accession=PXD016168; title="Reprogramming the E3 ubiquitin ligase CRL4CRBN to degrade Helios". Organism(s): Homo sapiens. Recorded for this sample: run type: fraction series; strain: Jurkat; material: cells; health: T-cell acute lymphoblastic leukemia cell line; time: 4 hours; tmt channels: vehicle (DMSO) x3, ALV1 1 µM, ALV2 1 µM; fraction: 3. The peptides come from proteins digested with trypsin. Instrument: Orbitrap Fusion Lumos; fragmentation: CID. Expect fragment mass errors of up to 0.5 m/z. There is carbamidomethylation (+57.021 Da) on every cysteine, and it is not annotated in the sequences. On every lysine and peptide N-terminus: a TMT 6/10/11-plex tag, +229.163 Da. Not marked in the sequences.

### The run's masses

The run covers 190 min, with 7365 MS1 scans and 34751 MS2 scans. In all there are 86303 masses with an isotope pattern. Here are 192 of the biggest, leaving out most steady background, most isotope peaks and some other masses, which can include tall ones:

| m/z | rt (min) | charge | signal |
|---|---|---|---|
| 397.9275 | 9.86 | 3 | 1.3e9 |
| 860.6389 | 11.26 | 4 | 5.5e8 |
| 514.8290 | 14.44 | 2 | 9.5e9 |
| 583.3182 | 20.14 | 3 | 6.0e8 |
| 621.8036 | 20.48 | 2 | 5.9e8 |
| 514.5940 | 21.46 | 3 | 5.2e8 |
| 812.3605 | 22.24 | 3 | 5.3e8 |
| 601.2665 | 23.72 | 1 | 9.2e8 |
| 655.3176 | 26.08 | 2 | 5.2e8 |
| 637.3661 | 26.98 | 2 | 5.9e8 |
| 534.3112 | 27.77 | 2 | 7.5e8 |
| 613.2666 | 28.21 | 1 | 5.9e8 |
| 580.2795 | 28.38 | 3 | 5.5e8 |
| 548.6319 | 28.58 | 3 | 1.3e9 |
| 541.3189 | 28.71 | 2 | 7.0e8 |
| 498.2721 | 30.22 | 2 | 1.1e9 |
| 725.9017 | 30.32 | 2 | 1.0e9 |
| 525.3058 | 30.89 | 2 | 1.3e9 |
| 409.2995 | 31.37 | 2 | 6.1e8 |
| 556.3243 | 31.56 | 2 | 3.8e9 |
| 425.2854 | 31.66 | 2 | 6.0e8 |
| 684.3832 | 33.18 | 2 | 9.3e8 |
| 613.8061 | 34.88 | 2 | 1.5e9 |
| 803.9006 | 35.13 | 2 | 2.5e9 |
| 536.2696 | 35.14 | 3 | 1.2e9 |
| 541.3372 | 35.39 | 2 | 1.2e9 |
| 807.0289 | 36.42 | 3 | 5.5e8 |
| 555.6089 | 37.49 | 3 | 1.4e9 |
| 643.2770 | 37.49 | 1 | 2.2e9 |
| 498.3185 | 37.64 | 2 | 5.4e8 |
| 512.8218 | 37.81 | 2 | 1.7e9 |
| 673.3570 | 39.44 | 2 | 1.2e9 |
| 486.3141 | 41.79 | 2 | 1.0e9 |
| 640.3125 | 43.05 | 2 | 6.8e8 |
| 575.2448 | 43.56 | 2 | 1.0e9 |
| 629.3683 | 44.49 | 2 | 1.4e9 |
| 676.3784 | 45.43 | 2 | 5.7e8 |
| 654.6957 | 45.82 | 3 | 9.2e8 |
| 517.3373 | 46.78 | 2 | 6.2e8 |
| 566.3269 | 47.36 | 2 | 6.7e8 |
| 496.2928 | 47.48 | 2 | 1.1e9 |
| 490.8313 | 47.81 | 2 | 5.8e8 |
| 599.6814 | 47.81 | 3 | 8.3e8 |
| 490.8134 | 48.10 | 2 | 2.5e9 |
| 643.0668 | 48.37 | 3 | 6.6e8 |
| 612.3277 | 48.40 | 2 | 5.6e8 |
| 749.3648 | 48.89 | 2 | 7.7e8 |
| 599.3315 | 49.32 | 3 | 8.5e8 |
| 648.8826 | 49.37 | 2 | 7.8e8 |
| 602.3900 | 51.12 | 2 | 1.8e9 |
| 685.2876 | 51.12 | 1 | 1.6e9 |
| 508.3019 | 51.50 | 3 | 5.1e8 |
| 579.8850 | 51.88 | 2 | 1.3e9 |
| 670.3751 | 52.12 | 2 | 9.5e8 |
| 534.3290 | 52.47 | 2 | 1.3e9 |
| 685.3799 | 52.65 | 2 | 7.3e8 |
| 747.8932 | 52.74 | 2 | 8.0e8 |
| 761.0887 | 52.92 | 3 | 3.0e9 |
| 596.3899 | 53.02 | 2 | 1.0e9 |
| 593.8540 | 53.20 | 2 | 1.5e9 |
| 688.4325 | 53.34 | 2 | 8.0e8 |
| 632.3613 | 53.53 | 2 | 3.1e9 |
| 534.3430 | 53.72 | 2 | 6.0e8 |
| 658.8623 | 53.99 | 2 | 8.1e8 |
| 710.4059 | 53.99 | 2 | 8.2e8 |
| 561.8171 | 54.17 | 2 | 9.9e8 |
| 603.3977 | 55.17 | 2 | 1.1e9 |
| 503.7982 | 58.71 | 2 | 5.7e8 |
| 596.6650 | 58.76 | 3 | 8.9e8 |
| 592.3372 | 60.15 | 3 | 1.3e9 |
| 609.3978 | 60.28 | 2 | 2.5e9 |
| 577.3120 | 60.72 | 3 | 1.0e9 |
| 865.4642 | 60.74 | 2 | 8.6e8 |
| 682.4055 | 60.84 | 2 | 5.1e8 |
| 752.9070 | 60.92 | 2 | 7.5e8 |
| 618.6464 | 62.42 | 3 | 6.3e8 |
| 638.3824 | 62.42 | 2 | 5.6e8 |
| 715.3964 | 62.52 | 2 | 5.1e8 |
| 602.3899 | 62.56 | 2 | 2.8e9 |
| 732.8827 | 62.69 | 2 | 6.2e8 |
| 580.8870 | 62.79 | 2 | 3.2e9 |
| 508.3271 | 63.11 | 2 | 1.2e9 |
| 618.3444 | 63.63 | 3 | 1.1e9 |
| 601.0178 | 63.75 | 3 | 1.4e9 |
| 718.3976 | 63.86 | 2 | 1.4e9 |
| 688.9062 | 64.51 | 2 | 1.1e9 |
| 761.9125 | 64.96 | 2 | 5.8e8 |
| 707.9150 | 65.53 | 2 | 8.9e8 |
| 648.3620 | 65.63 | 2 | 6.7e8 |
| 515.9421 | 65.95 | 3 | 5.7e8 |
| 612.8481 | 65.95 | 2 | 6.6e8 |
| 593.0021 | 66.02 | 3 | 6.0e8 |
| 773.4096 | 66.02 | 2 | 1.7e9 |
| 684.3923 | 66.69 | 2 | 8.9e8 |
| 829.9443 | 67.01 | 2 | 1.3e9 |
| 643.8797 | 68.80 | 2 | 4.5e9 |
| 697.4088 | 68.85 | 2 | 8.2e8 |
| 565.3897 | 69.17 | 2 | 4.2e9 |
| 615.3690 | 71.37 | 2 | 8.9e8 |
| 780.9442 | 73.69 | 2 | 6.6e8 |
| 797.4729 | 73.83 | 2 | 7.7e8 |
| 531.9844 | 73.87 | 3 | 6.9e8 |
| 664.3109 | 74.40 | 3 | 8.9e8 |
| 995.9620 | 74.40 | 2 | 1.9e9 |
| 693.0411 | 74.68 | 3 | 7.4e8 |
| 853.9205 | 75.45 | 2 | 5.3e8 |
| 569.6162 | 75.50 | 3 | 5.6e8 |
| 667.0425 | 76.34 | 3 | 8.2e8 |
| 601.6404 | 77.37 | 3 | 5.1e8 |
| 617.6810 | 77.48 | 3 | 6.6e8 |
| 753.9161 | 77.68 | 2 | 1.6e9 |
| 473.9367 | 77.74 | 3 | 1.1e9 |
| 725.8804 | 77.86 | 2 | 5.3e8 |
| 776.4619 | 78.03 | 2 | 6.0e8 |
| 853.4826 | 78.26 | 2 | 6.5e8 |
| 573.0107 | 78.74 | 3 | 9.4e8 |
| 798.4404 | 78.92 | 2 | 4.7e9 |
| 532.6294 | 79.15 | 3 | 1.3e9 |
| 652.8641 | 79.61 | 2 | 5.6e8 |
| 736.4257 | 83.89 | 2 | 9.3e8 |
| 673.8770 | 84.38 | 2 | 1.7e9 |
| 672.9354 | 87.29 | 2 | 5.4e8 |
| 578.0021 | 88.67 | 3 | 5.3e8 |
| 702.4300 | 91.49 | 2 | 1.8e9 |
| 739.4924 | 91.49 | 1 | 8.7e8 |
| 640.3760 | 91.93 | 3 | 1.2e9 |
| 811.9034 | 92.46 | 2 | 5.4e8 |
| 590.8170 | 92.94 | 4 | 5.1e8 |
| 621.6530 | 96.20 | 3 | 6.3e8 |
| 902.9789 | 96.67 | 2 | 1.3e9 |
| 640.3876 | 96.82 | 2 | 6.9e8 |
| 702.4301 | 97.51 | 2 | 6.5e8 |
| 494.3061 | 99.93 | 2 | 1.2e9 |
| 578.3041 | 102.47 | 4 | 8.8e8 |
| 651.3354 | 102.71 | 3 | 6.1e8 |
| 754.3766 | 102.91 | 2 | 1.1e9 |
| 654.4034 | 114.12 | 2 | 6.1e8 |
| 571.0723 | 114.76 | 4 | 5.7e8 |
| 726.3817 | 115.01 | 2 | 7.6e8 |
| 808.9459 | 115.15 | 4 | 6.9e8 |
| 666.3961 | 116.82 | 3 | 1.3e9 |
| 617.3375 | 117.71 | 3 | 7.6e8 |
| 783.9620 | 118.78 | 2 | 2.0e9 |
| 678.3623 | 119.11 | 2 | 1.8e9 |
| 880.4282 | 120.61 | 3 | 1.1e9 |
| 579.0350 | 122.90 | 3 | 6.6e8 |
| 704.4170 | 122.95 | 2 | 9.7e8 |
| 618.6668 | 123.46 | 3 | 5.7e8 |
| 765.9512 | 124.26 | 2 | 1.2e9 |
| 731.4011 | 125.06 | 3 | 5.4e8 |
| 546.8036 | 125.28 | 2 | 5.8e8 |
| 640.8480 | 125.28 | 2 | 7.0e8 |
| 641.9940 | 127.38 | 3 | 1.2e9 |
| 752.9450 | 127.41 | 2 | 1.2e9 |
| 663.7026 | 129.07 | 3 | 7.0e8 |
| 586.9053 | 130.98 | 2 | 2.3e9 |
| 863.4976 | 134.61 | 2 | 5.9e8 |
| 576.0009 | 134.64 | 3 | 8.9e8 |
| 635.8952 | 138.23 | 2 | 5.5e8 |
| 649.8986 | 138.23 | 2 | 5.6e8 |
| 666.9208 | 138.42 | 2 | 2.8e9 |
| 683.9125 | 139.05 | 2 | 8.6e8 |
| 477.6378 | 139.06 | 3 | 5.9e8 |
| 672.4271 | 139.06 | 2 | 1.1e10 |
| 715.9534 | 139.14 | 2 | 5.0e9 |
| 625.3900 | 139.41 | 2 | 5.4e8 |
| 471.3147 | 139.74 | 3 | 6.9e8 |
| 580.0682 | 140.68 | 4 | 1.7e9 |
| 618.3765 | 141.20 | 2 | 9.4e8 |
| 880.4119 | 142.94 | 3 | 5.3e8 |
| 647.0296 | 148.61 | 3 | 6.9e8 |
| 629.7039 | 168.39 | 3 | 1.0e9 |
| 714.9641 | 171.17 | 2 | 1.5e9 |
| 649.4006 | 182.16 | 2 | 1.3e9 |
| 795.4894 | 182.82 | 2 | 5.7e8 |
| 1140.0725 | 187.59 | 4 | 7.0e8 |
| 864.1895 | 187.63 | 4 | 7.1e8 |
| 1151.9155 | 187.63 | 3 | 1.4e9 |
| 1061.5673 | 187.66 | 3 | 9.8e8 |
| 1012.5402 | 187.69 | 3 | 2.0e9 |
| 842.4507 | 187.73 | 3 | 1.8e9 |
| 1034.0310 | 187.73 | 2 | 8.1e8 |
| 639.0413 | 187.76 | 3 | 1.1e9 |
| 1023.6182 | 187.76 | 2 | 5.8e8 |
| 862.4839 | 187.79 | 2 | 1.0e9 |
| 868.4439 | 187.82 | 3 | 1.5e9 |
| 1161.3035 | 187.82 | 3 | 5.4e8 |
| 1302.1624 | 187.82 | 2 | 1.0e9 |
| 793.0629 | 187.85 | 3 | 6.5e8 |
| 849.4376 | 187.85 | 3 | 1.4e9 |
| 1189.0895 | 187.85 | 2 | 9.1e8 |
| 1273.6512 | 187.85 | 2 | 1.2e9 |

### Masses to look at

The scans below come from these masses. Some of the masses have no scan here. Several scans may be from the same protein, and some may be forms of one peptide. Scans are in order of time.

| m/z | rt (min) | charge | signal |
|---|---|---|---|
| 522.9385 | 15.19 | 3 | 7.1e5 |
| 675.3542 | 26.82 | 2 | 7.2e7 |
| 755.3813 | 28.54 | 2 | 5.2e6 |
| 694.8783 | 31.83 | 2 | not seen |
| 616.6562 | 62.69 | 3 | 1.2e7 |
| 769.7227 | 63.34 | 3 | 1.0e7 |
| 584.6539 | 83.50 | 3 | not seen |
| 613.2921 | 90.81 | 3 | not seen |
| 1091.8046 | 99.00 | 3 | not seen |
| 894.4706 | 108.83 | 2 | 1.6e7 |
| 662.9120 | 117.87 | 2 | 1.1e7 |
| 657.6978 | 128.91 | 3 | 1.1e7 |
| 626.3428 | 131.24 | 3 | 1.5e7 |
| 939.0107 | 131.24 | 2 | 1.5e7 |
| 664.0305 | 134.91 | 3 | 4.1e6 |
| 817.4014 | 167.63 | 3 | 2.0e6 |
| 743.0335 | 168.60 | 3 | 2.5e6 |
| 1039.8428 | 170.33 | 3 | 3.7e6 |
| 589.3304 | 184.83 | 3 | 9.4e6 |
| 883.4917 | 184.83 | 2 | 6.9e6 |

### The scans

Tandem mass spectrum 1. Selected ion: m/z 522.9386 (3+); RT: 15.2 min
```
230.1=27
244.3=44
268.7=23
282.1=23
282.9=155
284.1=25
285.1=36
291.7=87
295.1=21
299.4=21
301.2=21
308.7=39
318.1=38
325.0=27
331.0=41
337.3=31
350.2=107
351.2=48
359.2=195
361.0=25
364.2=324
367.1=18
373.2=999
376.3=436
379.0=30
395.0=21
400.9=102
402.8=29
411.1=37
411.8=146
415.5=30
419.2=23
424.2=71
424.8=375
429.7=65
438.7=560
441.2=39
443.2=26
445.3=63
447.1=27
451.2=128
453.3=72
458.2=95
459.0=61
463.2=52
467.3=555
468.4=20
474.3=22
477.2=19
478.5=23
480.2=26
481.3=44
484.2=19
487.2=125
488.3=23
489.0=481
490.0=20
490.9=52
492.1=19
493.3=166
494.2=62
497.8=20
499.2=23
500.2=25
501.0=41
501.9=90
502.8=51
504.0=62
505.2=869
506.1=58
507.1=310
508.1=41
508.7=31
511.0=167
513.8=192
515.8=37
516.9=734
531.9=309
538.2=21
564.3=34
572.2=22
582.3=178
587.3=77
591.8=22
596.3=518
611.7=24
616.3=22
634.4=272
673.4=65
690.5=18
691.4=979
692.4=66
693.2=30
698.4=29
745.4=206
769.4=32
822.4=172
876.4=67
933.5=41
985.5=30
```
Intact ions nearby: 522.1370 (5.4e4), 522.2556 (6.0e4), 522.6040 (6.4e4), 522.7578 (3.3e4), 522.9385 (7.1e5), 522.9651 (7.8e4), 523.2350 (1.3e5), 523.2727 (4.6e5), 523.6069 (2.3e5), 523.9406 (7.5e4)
Fragment assignments: 376.3 -> y1 +K; 505.2 -> y2 +E; 634.4 -> y3 +E; 691.4 -> y4 +G; 822.4 -> y5 +M; 411.8 -> y5++; 985.5 -> y6 +Y; 493.3 -> y6++; 572.2 -> y8++ +GT; 424.2 -> b2 +GH; 481.3 -> b3 +G; 582.3 -> b4 +T; 291.7 -> b4++; 745.4 -> b5 +Y; 373.2 -> b5++; 876.4 -> b6 +M; 438.7 -> b6++; 933.5 -> b7 +G; 467.3 -> b7++; 531.9 -> b8++ +E; 596.3 -> b9++ +E; 359.2 -> y1-NH3; 487.2 -> y2-H2O; 673.4 -> y4-H2O; 463.2 -> b3-H2O; 364.2 -> b5-H2O++; 458.2 -> b7-H2O++; 453.3 -> a3; 516.9 -> precursor-H2O+++; 506.1 -> y2 13C; 692.4 -> y4 13C
Sequence: GHGTYMGEEK
Confidence in the match: 99%
From: Exosome complex component RRP4 (EXOSC2, Q13868)

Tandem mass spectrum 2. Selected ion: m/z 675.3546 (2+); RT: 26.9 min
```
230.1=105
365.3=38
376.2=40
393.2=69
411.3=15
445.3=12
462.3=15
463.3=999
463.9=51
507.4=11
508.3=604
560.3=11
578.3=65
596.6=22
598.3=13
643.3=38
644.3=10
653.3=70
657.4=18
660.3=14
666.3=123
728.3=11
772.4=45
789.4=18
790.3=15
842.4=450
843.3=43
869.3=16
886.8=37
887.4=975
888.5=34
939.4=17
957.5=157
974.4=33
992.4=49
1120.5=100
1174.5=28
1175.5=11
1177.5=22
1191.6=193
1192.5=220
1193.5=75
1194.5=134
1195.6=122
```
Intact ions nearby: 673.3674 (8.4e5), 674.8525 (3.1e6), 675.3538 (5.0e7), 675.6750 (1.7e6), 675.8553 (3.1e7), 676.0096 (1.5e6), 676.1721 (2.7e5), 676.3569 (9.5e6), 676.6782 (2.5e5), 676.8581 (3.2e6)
Fragment assignments: 376.2 -> y1 +K; 463.3 -> y2 +S; 578.3 -> y3 +D; 842.4 -> y5 +YT; 957.5 -> y6 +D; 393.2 -> b1 +Y; 508.3 -> b2 +D; 772.4 -> b4 +YT; 887.4 -> b5 +D; 974.4 -> b6 +S; 939.4 -> y6-H2O; 653.3 -> b3-H2O; 869.3 -> b5-H2O; 365.3 -> a1; 643.3 -> a3; 666.3 -> precursor-H2O++; 843.3 -> y5 13C; 888.5 -> b5 13C
Sequence: YDYTDSK
Confidence in the match: 99%
From: Poly(A)-specific ribonuclease PARN (PARN, O95453)

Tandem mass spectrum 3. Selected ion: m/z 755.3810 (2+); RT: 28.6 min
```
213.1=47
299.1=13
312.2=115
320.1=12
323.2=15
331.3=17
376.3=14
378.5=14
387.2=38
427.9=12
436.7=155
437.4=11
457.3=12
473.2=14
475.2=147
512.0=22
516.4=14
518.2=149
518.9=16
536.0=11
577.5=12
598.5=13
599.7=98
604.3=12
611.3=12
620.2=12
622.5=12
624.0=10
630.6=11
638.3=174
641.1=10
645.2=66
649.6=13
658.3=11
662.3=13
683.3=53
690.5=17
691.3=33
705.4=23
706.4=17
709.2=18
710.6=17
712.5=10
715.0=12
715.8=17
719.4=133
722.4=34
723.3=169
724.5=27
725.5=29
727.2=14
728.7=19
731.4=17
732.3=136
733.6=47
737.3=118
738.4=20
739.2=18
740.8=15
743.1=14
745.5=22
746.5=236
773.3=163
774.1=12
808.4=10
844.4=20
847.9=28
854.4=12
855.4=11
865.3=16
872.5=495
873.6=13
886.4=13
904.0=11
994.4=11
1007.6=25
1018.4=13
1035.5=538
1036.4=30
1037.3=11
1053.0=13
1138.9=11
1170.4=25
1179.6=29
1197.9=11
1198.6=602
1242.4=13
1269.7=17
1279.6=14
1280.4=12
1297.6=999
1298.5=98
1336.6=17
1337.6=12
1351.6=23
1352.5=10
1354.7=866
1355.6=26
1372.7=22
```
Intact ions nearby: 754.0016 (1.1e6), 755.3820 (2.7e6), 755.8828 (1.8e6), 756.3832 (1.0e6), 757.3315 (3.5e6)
Fragment assignments: 213.1 -> y2 +GH; 312.2 -> y3 +V; 475.2 -> y4 +Y; 638.3 -> y5 +Y; 737.3 -> y6 +V; 1179.6 -> y10; 645.2 -> b4; 773.3 -> b5 +Q; 872.5 -> b6 +V; 1035.5 -> b7 +Y; 1198.6 -> b8 +Y; 1297.6 -> b9 +V; 1354.7 -> b10 +G; 719.4 -> y6-H2O; 1007.6 -> a7; 746.5 -> precursor-H2O++; 738.4 -> y6 13C; 774.1 -> b5 13C; 873.6 -> b6 13C; 1036.4 -> b7 13C; 1298.5 -> b9 13C; 1355.6 -> b10 13C
Sequence: TGQEQVYYVGH
Confidence in the match: 99%
From: Lysosomal acid lipase/cholesteryl ester hydrolase (LIPA, P38571)

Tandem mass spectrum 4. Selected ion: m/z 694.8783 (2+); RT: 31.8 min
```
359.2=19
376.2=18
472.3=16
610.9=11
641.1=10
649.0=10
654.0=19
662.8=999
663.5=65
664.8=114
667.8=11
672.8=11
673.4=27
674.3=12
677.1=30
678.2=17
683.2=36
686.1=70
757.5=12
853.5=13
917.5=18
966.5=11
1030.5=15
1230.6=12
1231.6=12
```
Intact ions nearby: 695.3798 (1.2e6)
Fragment assignments: 472.3 -> b2 +EL; 686.1 -> precursor-H2O++
Sequence: ELGSM(+15.99)SYK
Confidence in the match: 90%
From: Huntingtin (HTT, P42858)

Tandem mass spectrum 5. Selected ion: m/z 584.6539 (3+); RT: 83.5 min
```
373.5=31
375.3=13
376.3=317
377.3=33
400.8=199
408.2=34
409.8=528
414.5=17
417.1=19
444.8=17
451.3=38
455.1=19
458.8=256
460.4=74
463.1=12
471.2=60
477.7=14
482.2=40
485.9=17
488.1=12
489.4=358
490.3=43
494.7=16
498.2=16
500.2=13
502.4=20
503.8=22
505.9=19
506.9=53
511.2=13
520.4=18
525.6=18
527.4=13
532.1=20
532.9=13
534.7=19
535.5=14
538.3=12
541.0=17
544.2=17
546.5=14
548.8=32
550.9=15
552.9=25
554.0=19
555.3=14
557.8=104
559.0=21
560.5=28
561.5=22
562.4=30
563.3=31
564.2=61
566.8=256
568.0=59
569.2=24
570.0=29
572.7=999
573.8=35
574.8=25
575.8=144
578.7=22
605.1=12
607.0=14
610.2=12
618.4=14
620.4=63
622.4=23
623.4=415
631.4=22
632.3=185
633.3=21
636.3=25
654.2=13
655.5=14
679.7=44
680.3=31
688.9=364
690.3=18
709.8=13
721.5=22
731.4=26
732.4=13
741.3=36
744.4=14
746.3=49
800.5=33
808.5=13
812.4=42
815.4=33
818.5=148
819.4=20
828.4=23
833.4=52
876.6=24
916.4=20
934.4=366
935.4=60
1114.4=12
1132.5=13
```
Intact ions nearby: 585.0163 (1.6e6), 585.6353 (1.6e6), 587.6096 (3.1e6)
Fragment assignments: 376.3 -> y1 +K; 489.4 -> y2 +L; 620.4 -> y3 +M; 721.5 -> y4 +T; 818.5 -> y5 +P; 409.8 -> y5++; 460.4 -> y6++ +T; 503.8 -> y7++ +S; 560.5 -> y8++ +L; 746.3 -> b4; 833.4 -> b5 +S; 934.4 -> b6 +T; 566.8 -> b8++ +PT; 632.3 -> b9++ +M; 688.9 -> b10++ +L; 800.5 -> y5-H2O; 400.8 -> y5-H2O++; 815.4 -> b5-H2O; 458.8 -> b6-H2O++; 557.8 -> b8-H2O++; 623.4 -> b9-H2O++; 377.3 -> y1 13C; 490.3 -> y2 13C; 819.4 -> y5 13C; 935.4 -> b6 13C
Sequence: CENLSTPTMLK
Confidence in the match: 99%
From: Huntingtin (HTT, P42858)

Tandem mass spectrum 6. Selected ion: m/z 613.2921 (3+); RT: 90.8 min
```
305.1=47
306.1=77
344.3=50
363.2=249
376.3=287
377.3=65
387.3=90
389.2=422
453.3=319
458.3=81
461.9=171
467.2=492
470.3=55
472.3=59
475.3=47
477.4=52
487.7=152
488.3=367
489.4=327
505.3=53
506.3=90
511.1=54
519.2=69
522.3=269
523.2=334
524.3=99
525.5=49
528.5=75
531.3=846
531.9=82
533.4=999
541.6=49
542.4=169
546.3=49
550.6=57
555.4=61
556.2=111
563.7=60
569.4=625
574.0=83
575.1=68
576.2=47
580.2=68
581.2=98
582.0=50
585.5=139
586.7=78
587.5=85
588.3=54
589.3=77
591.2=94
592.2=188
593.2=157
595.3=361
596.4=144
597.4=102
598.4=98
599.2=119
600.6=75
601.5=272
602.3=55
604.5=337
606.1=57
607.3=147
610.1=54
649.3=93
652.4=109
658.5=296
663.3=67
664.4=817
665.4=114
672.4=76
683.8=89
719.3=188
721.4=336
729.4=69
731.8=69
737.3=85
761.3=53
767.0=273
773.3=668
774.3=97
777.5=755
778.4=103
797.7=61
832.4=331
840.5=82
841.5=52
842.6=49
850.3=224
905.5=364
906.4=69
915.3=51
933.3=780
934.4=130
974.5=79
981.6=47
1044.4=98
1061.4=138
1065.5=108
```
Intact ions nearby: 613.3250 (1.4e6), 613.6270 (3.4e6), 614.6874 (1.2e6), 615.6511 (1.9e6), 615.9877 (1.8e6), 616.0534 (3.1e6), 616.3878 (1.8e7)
Fragment assignments: 363.2 -> y3 +GMR; 523.2 -> y4 +C; 773.3 -> y6 +YS; 387.3 -> y6++; 933.3 -> y7 +C; 467.2 -> y7++; 1061.4 -> y8 +Q; 531.3 -> y8++; 506.3 -> b2 +LY; 664.4 -> b4 +TG; 777.5 -> b5 +I; 905.5 -> b6 +Q; 453.3 -> b6++; 1065.5 -> b7 +C; 533.4 -> b7++; 767.0 -> b11++; 832.4 -> b12++ +M; 592.2 -> y5-H2O; 915.3 -> y7-H2O; 1044.4 -> y8-NH3; 488.3 -> b2-H2O; 524.3 -> y4 13C; 665.4 -> b4 13C; 774.3 -> y6 13C; 778.4 -> b5 13C; 906.4 -> b6 13C; 934.4 -> y7 13C
Sequence: LYTGIQCYSCGMR
Confidence in the match: 99%
From: Pre-mRNA cleavage complex 2 protein Pcf11 (PCF11, O94913)

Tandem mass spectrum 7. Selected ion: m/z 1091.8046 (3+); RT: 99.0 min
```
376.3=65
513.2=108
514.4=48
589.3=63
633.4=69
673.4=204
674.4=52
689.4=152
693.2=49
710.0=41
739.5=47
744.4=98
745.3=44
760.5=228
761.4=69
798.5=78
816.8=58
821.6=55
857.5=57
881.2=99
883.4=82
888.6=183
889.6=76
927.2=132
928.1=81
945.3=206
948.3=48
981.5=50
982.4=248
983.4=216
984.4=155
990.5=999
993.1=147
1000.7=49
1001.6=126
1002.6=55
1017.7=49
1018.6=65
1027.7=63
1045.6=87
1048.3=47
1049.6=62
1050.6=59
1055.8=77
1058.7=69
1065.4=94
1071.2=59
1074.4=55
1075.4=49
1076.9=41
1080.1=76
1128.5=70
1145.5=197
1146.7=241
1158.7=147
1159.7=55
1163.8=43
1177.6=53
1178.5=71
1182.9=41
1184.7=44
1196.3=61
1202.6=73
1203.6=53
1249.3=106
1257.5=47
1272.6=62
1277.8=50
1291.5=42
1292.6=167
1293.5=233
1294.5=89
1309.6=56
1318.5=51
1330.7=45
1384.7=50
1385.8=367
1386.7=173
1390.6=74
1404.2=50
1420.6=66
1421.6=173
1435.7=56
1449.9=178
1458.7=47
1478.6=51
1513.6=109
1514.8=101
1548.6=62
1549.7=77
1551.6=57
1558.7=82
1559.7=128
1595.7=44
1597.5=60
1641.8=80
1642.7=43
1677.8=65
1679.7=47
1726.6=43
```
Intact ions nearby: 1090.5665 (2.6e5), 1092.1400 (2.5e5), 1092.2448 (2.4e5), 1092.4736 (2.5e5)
Fragment assignments: 376.3 -> y1 +K; 513.2 -> y2 +H; 673.4 -> y3 +C; 744.4 -> y4 +A; 857.5 -> y5 +L; 1017.7 -> y6 +C; 1177.6 -> y7 +C; 1435.7 -> y9 +EE; 1595.7 -> y10 +C; 927.2 -> y13++ +GAE; 990.5 -> y14++ +Q; 633.4 -> b3 +ECN; 883.4 -> b5 +SY; 982.4 -> b6 +V; 1145.5 -> b7 +Y; 1292.6 -> b8 +F; 1420.6 -> b9 +Q; 1548.6 -> b11 +GA; 1677.8 -> b12 +E; 514.4 -> y2 13C; 674.4 -> y3 13C; 745.3 -> y4 13C
Sequence: ECNSYVYFQGAECEECCLACHK at M+1
Confidence in the match: 75%
Other contenders: ECNSYVYFQ(+0.98)GAECEECCLACHK (10%)
Either deamidation, or the instrument picked a heavier isotope.
From: Rho GTPase-activating protein 45 (ARHGAP45, Q92619)

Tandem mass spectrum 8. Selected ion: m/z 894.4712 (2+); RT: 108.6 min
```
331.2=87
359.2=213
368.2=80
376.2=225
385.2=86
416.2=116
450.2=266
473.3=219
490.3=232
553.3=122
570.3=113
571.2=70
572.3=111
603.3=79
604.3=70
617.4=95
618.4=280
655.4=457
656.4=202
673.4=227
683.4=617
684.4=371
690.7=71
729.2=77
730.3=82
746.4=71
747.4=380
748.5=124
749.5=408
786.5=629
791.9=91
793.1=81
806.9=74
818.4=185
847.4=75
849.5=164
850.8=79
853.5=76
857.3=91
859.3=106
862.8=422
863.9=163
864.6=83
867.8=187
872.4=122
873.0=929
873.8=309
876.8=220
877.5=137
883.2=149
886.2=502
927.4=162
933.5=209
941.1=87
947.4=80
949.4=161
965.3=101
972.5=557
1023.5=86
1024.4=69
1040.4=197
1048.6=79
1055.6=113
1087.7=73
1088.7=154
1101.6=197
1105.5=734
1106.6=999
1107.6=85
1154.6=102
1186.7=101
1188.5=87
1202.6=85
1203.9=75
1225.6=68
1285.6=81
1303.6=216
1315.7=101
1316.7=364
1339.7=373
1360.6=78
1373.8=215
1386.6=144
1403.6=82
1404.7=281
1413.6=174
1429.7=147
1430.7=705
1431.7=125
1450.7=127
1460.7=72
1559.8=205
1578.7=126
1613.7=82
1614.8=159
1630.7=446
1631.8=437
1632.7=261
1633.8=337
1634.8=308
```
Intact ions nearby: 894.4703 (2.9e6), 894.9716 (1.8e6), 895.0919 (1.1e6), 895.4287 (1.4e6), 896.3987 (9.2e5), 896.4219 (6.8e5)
Fragment assignments: 385.2 -> y3 +PLR; 1105.5 -> y9; 1315.7 -> y11 +PL; 1429.7 -> y13 +GG; 359.2 -> b1 +E; 416.2 -> b2 +G; 473.3 -> b3 +G; 570.3 -> b4 +P; 683.4 -> b5 +L; 1403.6 -> b11; 1613.7 -> b13 +PL; 368.2 -> y3-NH3; 1087.7 -> y9-H2O; 1285.6 -> b10-NH3; 1386.6 -> b11-NH3; 331.2 -> a1; 655.4 -> a5; 553.3 -> y9++ or b4-NH3; 877.5 -> b7-NH3 or y7-NH3
Sequence: EGGPLPNCFTTPLR
Confidence in the match: 80%
Other contenders: EGGPLPNFCTTPLR (10%)
The order of two neighbouring residues is in doubt.
From: A-kinase anchor protein 10, mitochondrial (AKAP10, O43572), if the peptide is right

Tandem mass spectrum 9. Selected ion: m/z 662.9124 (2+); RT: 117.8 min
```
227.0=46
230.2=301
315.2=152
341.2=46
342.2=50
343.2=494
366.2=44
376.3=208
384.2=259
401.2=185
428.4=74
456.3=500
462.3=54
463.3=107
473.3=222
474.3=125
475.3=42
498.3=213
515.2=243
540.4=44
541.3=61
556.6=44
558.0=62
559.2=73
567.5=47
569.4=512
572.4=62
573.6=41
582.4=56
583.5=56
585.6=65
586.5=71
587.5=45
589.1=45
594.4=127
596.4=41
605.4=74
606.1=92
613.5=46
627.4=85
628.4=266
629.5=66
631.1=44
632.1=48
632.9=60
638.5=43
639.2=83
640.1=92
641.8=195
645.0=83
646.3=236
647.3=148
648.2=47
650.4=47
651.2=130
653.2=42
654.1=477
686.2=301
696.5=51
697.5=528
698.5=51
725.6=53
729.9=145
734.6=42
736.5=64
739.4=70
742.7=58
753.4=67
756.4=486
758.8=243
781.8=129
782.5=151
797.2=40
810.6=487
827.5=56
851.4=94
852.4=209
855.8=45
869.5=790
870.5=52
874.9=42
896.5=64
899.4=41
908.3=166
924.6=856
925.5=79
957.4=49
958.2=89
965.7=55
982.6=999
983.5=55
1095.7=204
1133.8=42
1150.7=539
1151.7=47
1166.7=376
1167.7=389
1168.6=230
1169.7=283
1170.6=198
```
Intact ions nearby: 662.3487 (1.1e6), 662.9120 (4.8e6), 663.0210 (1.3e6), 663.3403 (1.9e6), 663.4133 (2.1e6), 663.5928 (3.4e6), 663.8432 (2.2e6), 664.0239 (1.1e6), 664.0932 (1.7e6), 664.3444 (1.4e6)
Fragment assignments: 401.2 -> y3 +PER; 515.2 -> y4 +N; 628.4 -> y5 +I; 756.4 -> y6 +Q; 869.5 -> y7 +L; 982.6 -> y8 +L; 343.2 -> b1 +L; 456.3 -> b2 +L; 569.4 -> b3 +L; 697.5 -> b4 +Q; 810.6 -> b5 +I; 924.6 -> b6 +N; 1150.7 -> b8 +PE; 384.2 -> y3-NH3; 498.3 -> y4-NH3; 739.4 -> y6-NH3; 315.2 -> a1; 428.4 -> a2; 782.5 -> a5; 654.1 -> precursor-H2O++; 629.5 -> y5 13C; 698.5 -> b4 13C; 870.5 -> y7 13C; 925.5 -> b6 13C; 983.5 -> y8 13C; 1151.7 -> b8 13C
Sequence: LLLQINPER
Confidence in the match: 99%
From: Huntingtin (HTT, P42858)

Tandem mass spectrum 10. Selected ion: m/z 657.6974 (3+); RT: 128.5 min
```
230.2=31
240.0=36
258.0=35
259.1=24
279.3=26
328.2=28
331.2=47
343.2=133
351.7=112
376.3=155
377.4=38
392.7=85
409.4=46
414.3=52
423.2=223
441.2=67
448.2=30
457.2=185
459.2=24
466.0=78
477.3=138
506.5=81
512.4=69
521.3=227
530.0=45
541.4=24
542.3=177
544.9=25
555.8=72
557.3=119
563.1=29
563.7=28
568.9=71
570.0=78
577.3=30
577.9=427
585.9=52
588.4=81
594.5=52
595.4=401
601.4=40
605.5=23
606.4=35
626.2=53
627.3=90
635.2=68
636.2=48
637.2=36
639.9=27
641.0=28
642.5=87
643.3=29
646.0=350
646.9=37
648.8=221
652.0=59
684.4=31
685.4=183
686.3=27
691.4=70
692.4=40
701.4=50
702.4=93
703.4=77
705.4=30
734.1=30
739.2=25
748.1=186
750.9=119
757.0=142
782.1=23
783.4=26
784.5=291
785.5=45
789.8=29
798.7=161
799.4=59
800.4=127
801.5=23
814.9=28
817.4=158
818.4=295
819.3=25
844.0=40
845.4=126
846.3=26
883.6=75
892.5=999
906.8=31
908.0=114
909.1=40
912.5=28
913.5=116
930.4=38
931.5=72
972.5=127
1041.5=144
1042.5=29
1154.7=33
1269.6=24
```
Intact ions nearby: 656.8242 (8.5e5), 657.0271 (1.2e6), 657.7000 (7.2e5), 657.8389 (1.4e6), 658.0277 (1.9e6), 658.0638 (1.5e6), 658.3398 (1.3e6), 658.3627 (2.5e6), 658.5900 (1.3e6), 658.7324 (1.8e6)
Fragment assignments: no assignments
Sequence: none found

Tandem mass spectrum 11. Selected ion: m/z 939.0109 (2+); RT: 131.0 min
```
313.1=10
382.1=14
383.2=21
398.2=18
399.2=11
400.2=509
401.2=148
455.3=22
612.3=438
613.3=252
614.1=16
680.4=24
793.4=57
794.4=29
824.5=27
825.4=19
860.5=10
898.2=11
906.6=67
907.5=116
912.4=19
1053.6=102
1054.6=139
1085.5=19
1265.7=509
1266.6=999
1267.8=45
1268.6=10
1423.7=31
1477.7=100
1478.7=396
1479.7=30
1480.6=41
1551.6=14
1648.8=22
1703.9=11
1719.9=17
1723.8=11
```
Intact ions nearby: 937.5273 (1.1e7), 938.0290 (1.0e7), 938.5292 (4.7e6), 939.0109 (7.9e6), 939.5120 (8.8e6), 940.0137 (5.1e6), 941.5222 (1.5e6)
Fragment assignments: 400.2 -> y3 +PQR; 612.3 -> y5 +PD; 824.5 -> y7 +PD; 398.2 -> b2 +PA; 455.3 -> b3 +G; 680.4 -> b5 +PQ; 793.4 -> b6 +L; 1053.6 -> b8 +FL; 1265.7 -> b10 +PD; 1477.7 -> b12 +PD; 383.2 -> y3-NH3; 401.2 -> y3 13C; 794.4 -> b6 13C
Sequence: PAGPQLFLPDPDPQR
Confidence in the match: 99%
From: Protein PAXX (PAXX, Q9BUH6)

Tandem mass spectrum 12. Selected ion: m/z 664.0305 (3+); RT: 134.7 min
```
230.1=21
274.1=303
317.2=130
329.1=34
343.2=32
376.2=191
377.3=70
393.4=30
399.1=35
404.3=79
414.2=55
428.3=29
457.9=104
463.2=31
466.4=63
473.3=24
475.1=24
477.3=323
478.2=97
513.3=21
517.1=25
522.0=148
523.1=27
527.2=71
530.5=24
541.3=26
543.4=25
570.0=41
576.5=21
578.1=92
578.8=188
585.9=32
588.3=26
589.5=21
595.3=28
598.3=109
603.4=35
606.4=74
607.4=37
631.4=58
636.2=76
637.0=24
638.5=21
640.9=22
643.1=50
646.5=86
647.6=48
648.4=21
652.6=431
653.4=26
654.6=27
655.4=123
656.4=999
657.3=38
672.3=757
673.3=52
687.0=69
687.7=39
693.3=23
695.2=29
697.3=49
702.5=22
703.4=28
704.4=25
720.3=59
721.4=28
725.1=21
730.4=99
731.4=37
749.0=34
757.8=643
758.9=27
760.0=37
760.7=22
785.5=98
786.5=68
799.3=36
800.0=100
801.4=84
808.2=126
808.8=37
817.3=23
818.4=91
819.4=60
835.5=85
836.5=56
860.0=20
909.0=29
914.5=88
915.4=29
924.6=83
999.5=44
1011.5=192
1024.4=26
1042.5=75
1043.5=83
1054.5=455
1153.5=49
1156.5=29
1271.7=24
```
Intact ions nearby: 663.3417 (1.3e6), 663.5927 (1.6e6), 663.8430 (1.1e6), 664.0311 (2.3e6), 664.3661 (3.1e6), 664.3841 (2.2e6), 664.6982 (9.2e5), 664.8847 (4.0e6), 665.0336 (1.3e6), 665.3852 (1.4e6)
Fragment assignments: 376.2 -> y1 +K; 477.3 -> y2 +T; 720.3 -> y4 +NE; 835.5 -> y5 +D; 603.4 -> y8++ +EQL; 343.2 -> b1 +I; 414.2 -> b2 +A; 543.4 -> b3 +Q(+0.98); 656.4 -> b4 +L; 785.5 -> b5 +E; 914.5 -> b6 +E; 457.9 -> b6++; 1042.5 -> b7 +Q; 522.0 -> b7++; 578.1 -> b8++ +L; 757.8 -> b11++ +DNE; 808.2 -> b12++ +T; 588.3 -> y3-H2O; 703.4 -> y4-NH3; 818.4 -> y5-NH3; 377.3 -> y1 13C; 478.2 -> y2 13C; 657.3 -> b4 13C; 721.4 -> y4 13C; 819.4 -> y5-NH3 13C; 836.5 -> y5 13C; 915.4 -> b6 13C
Sequence: IAQ(+0.98)LEEQLDNETK
Confidence in the match: 98%
From: Myosin-9 (MYH9, P35579)

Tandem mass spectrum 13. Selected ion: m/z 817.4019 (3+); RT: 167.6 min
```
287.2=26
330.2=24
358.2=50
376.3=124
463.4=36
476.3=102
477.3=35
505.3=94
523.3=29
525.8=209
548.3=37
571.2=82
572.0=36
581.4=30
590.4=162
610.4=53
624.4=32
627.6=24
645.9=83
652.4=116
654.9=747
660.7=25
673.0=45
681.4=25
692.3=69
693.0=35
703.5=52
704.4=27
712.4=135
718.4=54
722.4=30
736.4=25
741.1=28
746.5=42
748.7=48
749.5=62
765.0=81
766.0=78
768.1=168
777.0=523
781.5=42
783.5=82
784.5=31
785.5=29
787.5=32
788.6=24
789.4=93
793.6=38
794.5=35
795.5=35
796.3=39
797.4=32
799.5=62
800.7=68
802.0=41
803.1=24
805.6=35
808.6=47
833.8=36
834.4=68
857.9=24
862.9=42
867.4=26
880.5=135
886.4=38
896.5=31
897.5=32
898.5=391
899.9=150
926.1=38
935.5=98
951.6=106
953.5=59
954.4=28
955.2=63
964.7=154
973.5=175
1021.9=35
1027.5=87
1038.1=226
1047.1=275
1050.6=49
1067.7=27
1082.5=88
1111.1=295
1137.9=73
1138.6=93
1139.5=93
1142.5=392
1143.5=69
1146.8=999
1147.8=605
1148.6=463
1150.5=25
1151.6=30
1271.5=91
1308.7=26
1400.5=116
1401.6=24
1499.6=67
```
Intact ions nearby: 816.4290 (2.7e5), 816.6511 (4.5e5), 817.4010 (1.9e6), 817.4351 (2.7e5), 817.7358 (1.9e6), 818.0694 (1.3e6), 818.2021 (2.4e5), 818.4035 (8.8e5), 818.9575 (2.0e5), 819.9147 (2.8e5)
Fragment assignments: no assignments
Sequence: not identified

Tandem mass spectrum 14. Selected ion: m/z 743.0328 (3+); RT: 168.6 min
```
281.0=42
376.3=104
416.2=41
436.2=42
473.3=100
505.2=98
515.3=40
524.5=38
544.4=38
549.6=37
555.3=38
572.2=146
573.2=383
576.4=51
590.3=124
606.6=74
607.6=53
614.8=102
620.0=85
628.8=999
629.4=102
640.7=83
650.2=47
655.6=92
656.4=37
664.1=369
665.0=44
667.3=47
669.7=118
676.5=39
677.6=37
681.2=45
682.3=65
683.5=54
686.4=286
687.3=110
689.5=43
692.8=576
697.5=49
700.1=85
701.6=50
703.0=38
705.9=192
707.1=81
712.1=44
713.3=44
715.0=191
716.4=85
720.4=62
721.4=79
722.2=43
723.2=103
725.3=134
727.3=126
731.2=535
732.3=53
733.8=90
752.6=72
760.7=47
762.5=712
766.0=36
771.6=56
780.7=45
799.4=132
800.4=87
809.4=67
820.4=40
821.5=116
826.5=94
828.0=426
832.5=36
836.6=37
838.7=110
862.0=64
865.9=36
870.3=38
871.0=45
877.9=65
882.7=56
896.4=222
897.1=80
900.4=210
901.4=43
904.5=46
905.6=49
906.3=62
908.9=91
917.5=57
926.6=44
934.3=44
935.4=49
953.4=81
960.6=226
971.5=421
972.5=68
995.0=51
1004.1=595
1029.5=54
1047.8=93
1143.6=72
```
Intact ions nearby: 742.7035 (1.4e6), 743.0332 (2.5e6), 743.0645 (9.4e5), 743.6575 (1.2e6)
Fragment assignments: 436.2 -> y4; 573.2 -> y5 +H; 686.4 -> y6 +L; 799.4 -> y7 +L; 900.4 -> y8 +T; 971.5 -> y9 +A; 590.3 -> b3 +NMD; 1029.5 -> b7; 1143.6 -> b8 +N; 628.8 -> b9++ +I; 664.1 -> b10++ +A; 715.0 -> b11++ +T; 828.0 -> b13++ +LL; 960.6 -> b15++ +HQ; 1004.1 -> b16++ +S; 1047.8 -> b17++ +S; 555.3 -> y5-H2O; 620.0 -> b9-H2O++; 655.6 -> b10-H2O++; 572.2 -> b3-H2O or b8++; 896.4 -> b14++ or b6-H2O; 901.4 -> y8 13C; 972.5 -> y9 13C
Sequence: NMDPLNDNIATLLHQSSD
Confidence in the match: 99%
From: Myosin-9 (MYH9, P35579)

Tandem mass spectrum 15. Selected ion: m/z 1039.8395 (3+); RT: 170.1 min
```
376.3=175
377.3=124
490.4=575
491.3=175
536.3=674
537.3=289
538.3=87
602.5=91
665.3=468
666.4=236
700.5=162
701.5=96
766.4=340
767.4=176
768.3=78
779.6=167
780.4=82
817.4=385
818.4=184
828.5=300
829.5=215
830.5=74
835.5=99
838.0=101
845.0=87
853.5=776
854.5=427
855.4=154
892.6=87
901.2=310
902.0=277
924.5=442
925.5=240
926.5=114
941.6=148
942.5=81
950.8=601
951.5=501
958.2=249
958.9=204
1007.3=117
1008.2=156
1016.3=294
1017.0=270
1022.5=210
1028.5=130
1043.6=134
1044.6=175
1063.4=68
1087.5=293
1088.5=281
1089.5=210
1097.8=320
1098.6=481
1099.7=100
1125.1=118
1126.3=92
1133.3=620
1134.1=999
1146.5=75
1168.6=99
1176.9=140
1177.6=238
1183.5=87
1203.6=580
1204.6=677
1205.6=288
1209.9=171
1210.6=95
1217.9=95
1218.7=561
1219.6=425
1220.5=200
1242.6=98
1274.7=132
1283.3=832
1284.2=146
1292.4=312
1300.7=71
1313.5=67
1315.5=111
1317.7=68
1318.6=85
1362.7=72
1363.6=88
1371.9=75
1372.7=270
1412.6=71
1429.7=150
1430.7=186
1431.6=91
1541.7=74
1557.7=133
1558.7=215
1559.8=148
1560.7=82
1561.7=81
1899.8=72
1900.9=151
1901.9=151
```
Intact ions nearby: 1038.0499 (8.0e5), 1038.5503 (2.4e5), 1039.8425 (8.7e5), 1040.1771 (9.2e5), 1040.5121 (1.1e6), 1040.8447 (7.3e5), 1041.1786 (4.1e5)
Fragment assignments: 376.3 -> y1 +K; 536.3 -> y2 +C; 665.3 -> y3 +E; 766.4 -> y4 +T; 853.5 -> y5 +S; 924.5 -> y6 +A; 1087.5 -> y7 +Y; 1317.7 -> y9 +VM; 845.0 -> y14++; 958.2 -> y16++ +PE; 1209.9 -> y20++; 490.4 -> b2 +FL; 700.5 -> b4 +PL; 828.5 -> b5 +Q; 1043.6 -> b7 +SQ; 1203.6 -> b8 +C; 602.5 -> b8++; 1300.7 -> b9 +P; 1429.7 -> b10 +E; 1557.7 -> b12 +GA; 779.6 -> b12++; 901.2 -> b15++ +GDA; 1899.8 -> b16 +V; 950.8 -> b16++; 1016.3 -> b17++ +M; 1097.8 -> b18++ +Y; 1133.3 -> b19++ +A; 1176.9 -> b20++ +S; 1371.9 -> b23++ +TEC; 835.5 -> y5-H2O; 1412.6 -> b10-NH3; 941.6 -> b16-H2O++; 491.3 -> b2 13C; 537.3 -> y2 13C; 666.4 -> y3 13C; 701.5 -> b4 13C; 767.4 -> y4 13C; 854.5 -> y5 13C; 925.5 -> y6 13C
Sequence: FLPLQSQCPEGAGDAVMYASTECK
Confidence in the match: 99%
From: Kelch-like ECH-associated protein 1 (KEAP1, Q14145)

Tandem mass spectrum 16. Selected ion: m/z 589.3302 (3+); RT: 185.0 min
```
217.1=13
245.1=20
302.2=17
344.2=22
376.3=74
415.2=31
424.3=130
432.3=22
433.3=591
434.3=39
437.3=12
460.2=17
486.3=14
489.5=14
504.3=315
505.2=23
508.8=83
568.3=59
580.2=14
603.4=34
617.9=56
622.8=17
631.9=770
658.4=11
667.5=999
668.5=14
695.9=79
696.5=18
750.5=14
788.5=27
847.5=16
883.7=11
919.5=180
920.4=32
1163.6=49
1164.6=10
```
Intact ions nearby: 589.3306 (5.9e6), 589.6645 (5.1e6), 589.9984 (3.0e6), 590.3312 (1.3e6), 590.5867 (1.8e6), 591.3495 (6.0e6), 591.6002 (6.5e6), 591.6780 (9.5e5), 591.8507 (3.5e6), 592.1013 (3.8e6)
Fragment assignments: 376.3 -> y1 +K; 433.3 -> y2 +G; 504.3 -> y3 +A; 603.4 -> y4 +V; 750.5 -> y5 +F; 847.5 -> y6 +P; 424.3 -> y6++; 788.5 -> b5; 919.5 -> b6 +M; 508.8 -> b7++ +P; 1163.6 -> b8 +F; 631.9 -> b9++ +V; 667.5 -> b10++ +A; 695.9 -> b11++ +G; 434.3 -> y2 13C; 505.2 -> y3 13C; 920.4 -> b6 13C; 1164.6 -> b8 13C
Sequence: LCLGDMPFVAGK
Confidence in the match: 99%
From: Centrosomal protein of 57 kDa (CEP57, Q86XR8)

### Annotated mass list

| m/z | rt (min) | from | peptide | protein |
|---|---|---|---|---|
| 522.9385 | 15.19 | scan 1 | GHGTYMGEEK | EXOSC2 |
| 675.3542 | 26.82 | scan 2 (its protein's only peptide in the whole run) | YDYTDSK | PARN (rests on one peptide) |
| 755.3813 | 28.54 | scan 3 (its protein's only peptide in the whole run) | TGQEQVYYVGH | LIPA (rests on one peptide) |
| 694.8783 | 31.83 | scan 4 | ELGSM(+15.99)SYK | HTT |
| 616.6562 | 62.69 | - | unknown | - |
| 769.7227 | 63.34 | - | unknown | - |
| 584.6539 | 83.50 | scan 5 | CENLSTPTMLK | HTT |
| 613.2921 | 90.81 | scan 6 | LYTGIQCYSCGMR | PCF11 |
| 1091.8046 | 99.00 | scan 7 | ECNSYVYFQGAECEECCLACHK at M+1 (uncertain) | ARHGAP45 |
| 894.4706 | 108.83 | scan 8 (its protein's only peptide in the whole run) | EGGPLPNCFTTPLR (uncertain) | AKAP10, if the peptide is right (rests on one peptide) |
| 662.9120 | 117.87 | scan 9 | LLLQINPER | HTT |
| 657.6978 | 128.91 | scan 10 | unknown | - |
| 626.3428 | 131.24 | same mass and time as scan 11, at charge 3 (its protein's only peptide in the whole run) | PAGPQLFLPDPDPQR | PAXX (rests on one peptide) |
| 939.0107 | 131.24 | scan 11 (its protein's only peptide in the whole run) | PAGPQLFLPDPDPQR | PAXX (rests on one peptide) |
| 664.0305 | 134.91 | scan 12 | IAQ(+0.98)LEEQLDNETK | MYH9 |
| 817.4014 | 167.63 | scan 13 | unknown | - |
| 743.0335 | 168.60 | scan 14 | NMDPLNDNIATLLHQSSD | MYH9 |
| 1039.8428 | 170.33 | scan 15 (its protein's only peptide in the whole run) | FLPLQSQCPEGAGDAVMYASTECK | KEAP1 (rests on one peptide) |
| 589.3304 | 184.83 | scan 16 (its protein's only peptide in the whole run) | LCLGDMPFVAGK | CEP57 (rests on one peptide) |
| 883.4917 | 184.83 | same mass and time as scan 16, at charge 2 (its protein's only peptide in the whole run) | LCLGDMPFVAGK | CEP57 (rests on one peptide) |

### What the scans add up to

- Scans 4, 5 and 9: 3 peptides of Huntingtin (HTT, P42858). These scans cover residues 1961-1971 and 2597-2613 of its 3142 residues.
- Scans 12 and 14: 2 peptides of Myosin-9 (MYH9, P35579). These scans cover residues 588-605 and 1816-1828 of its 1960 residues.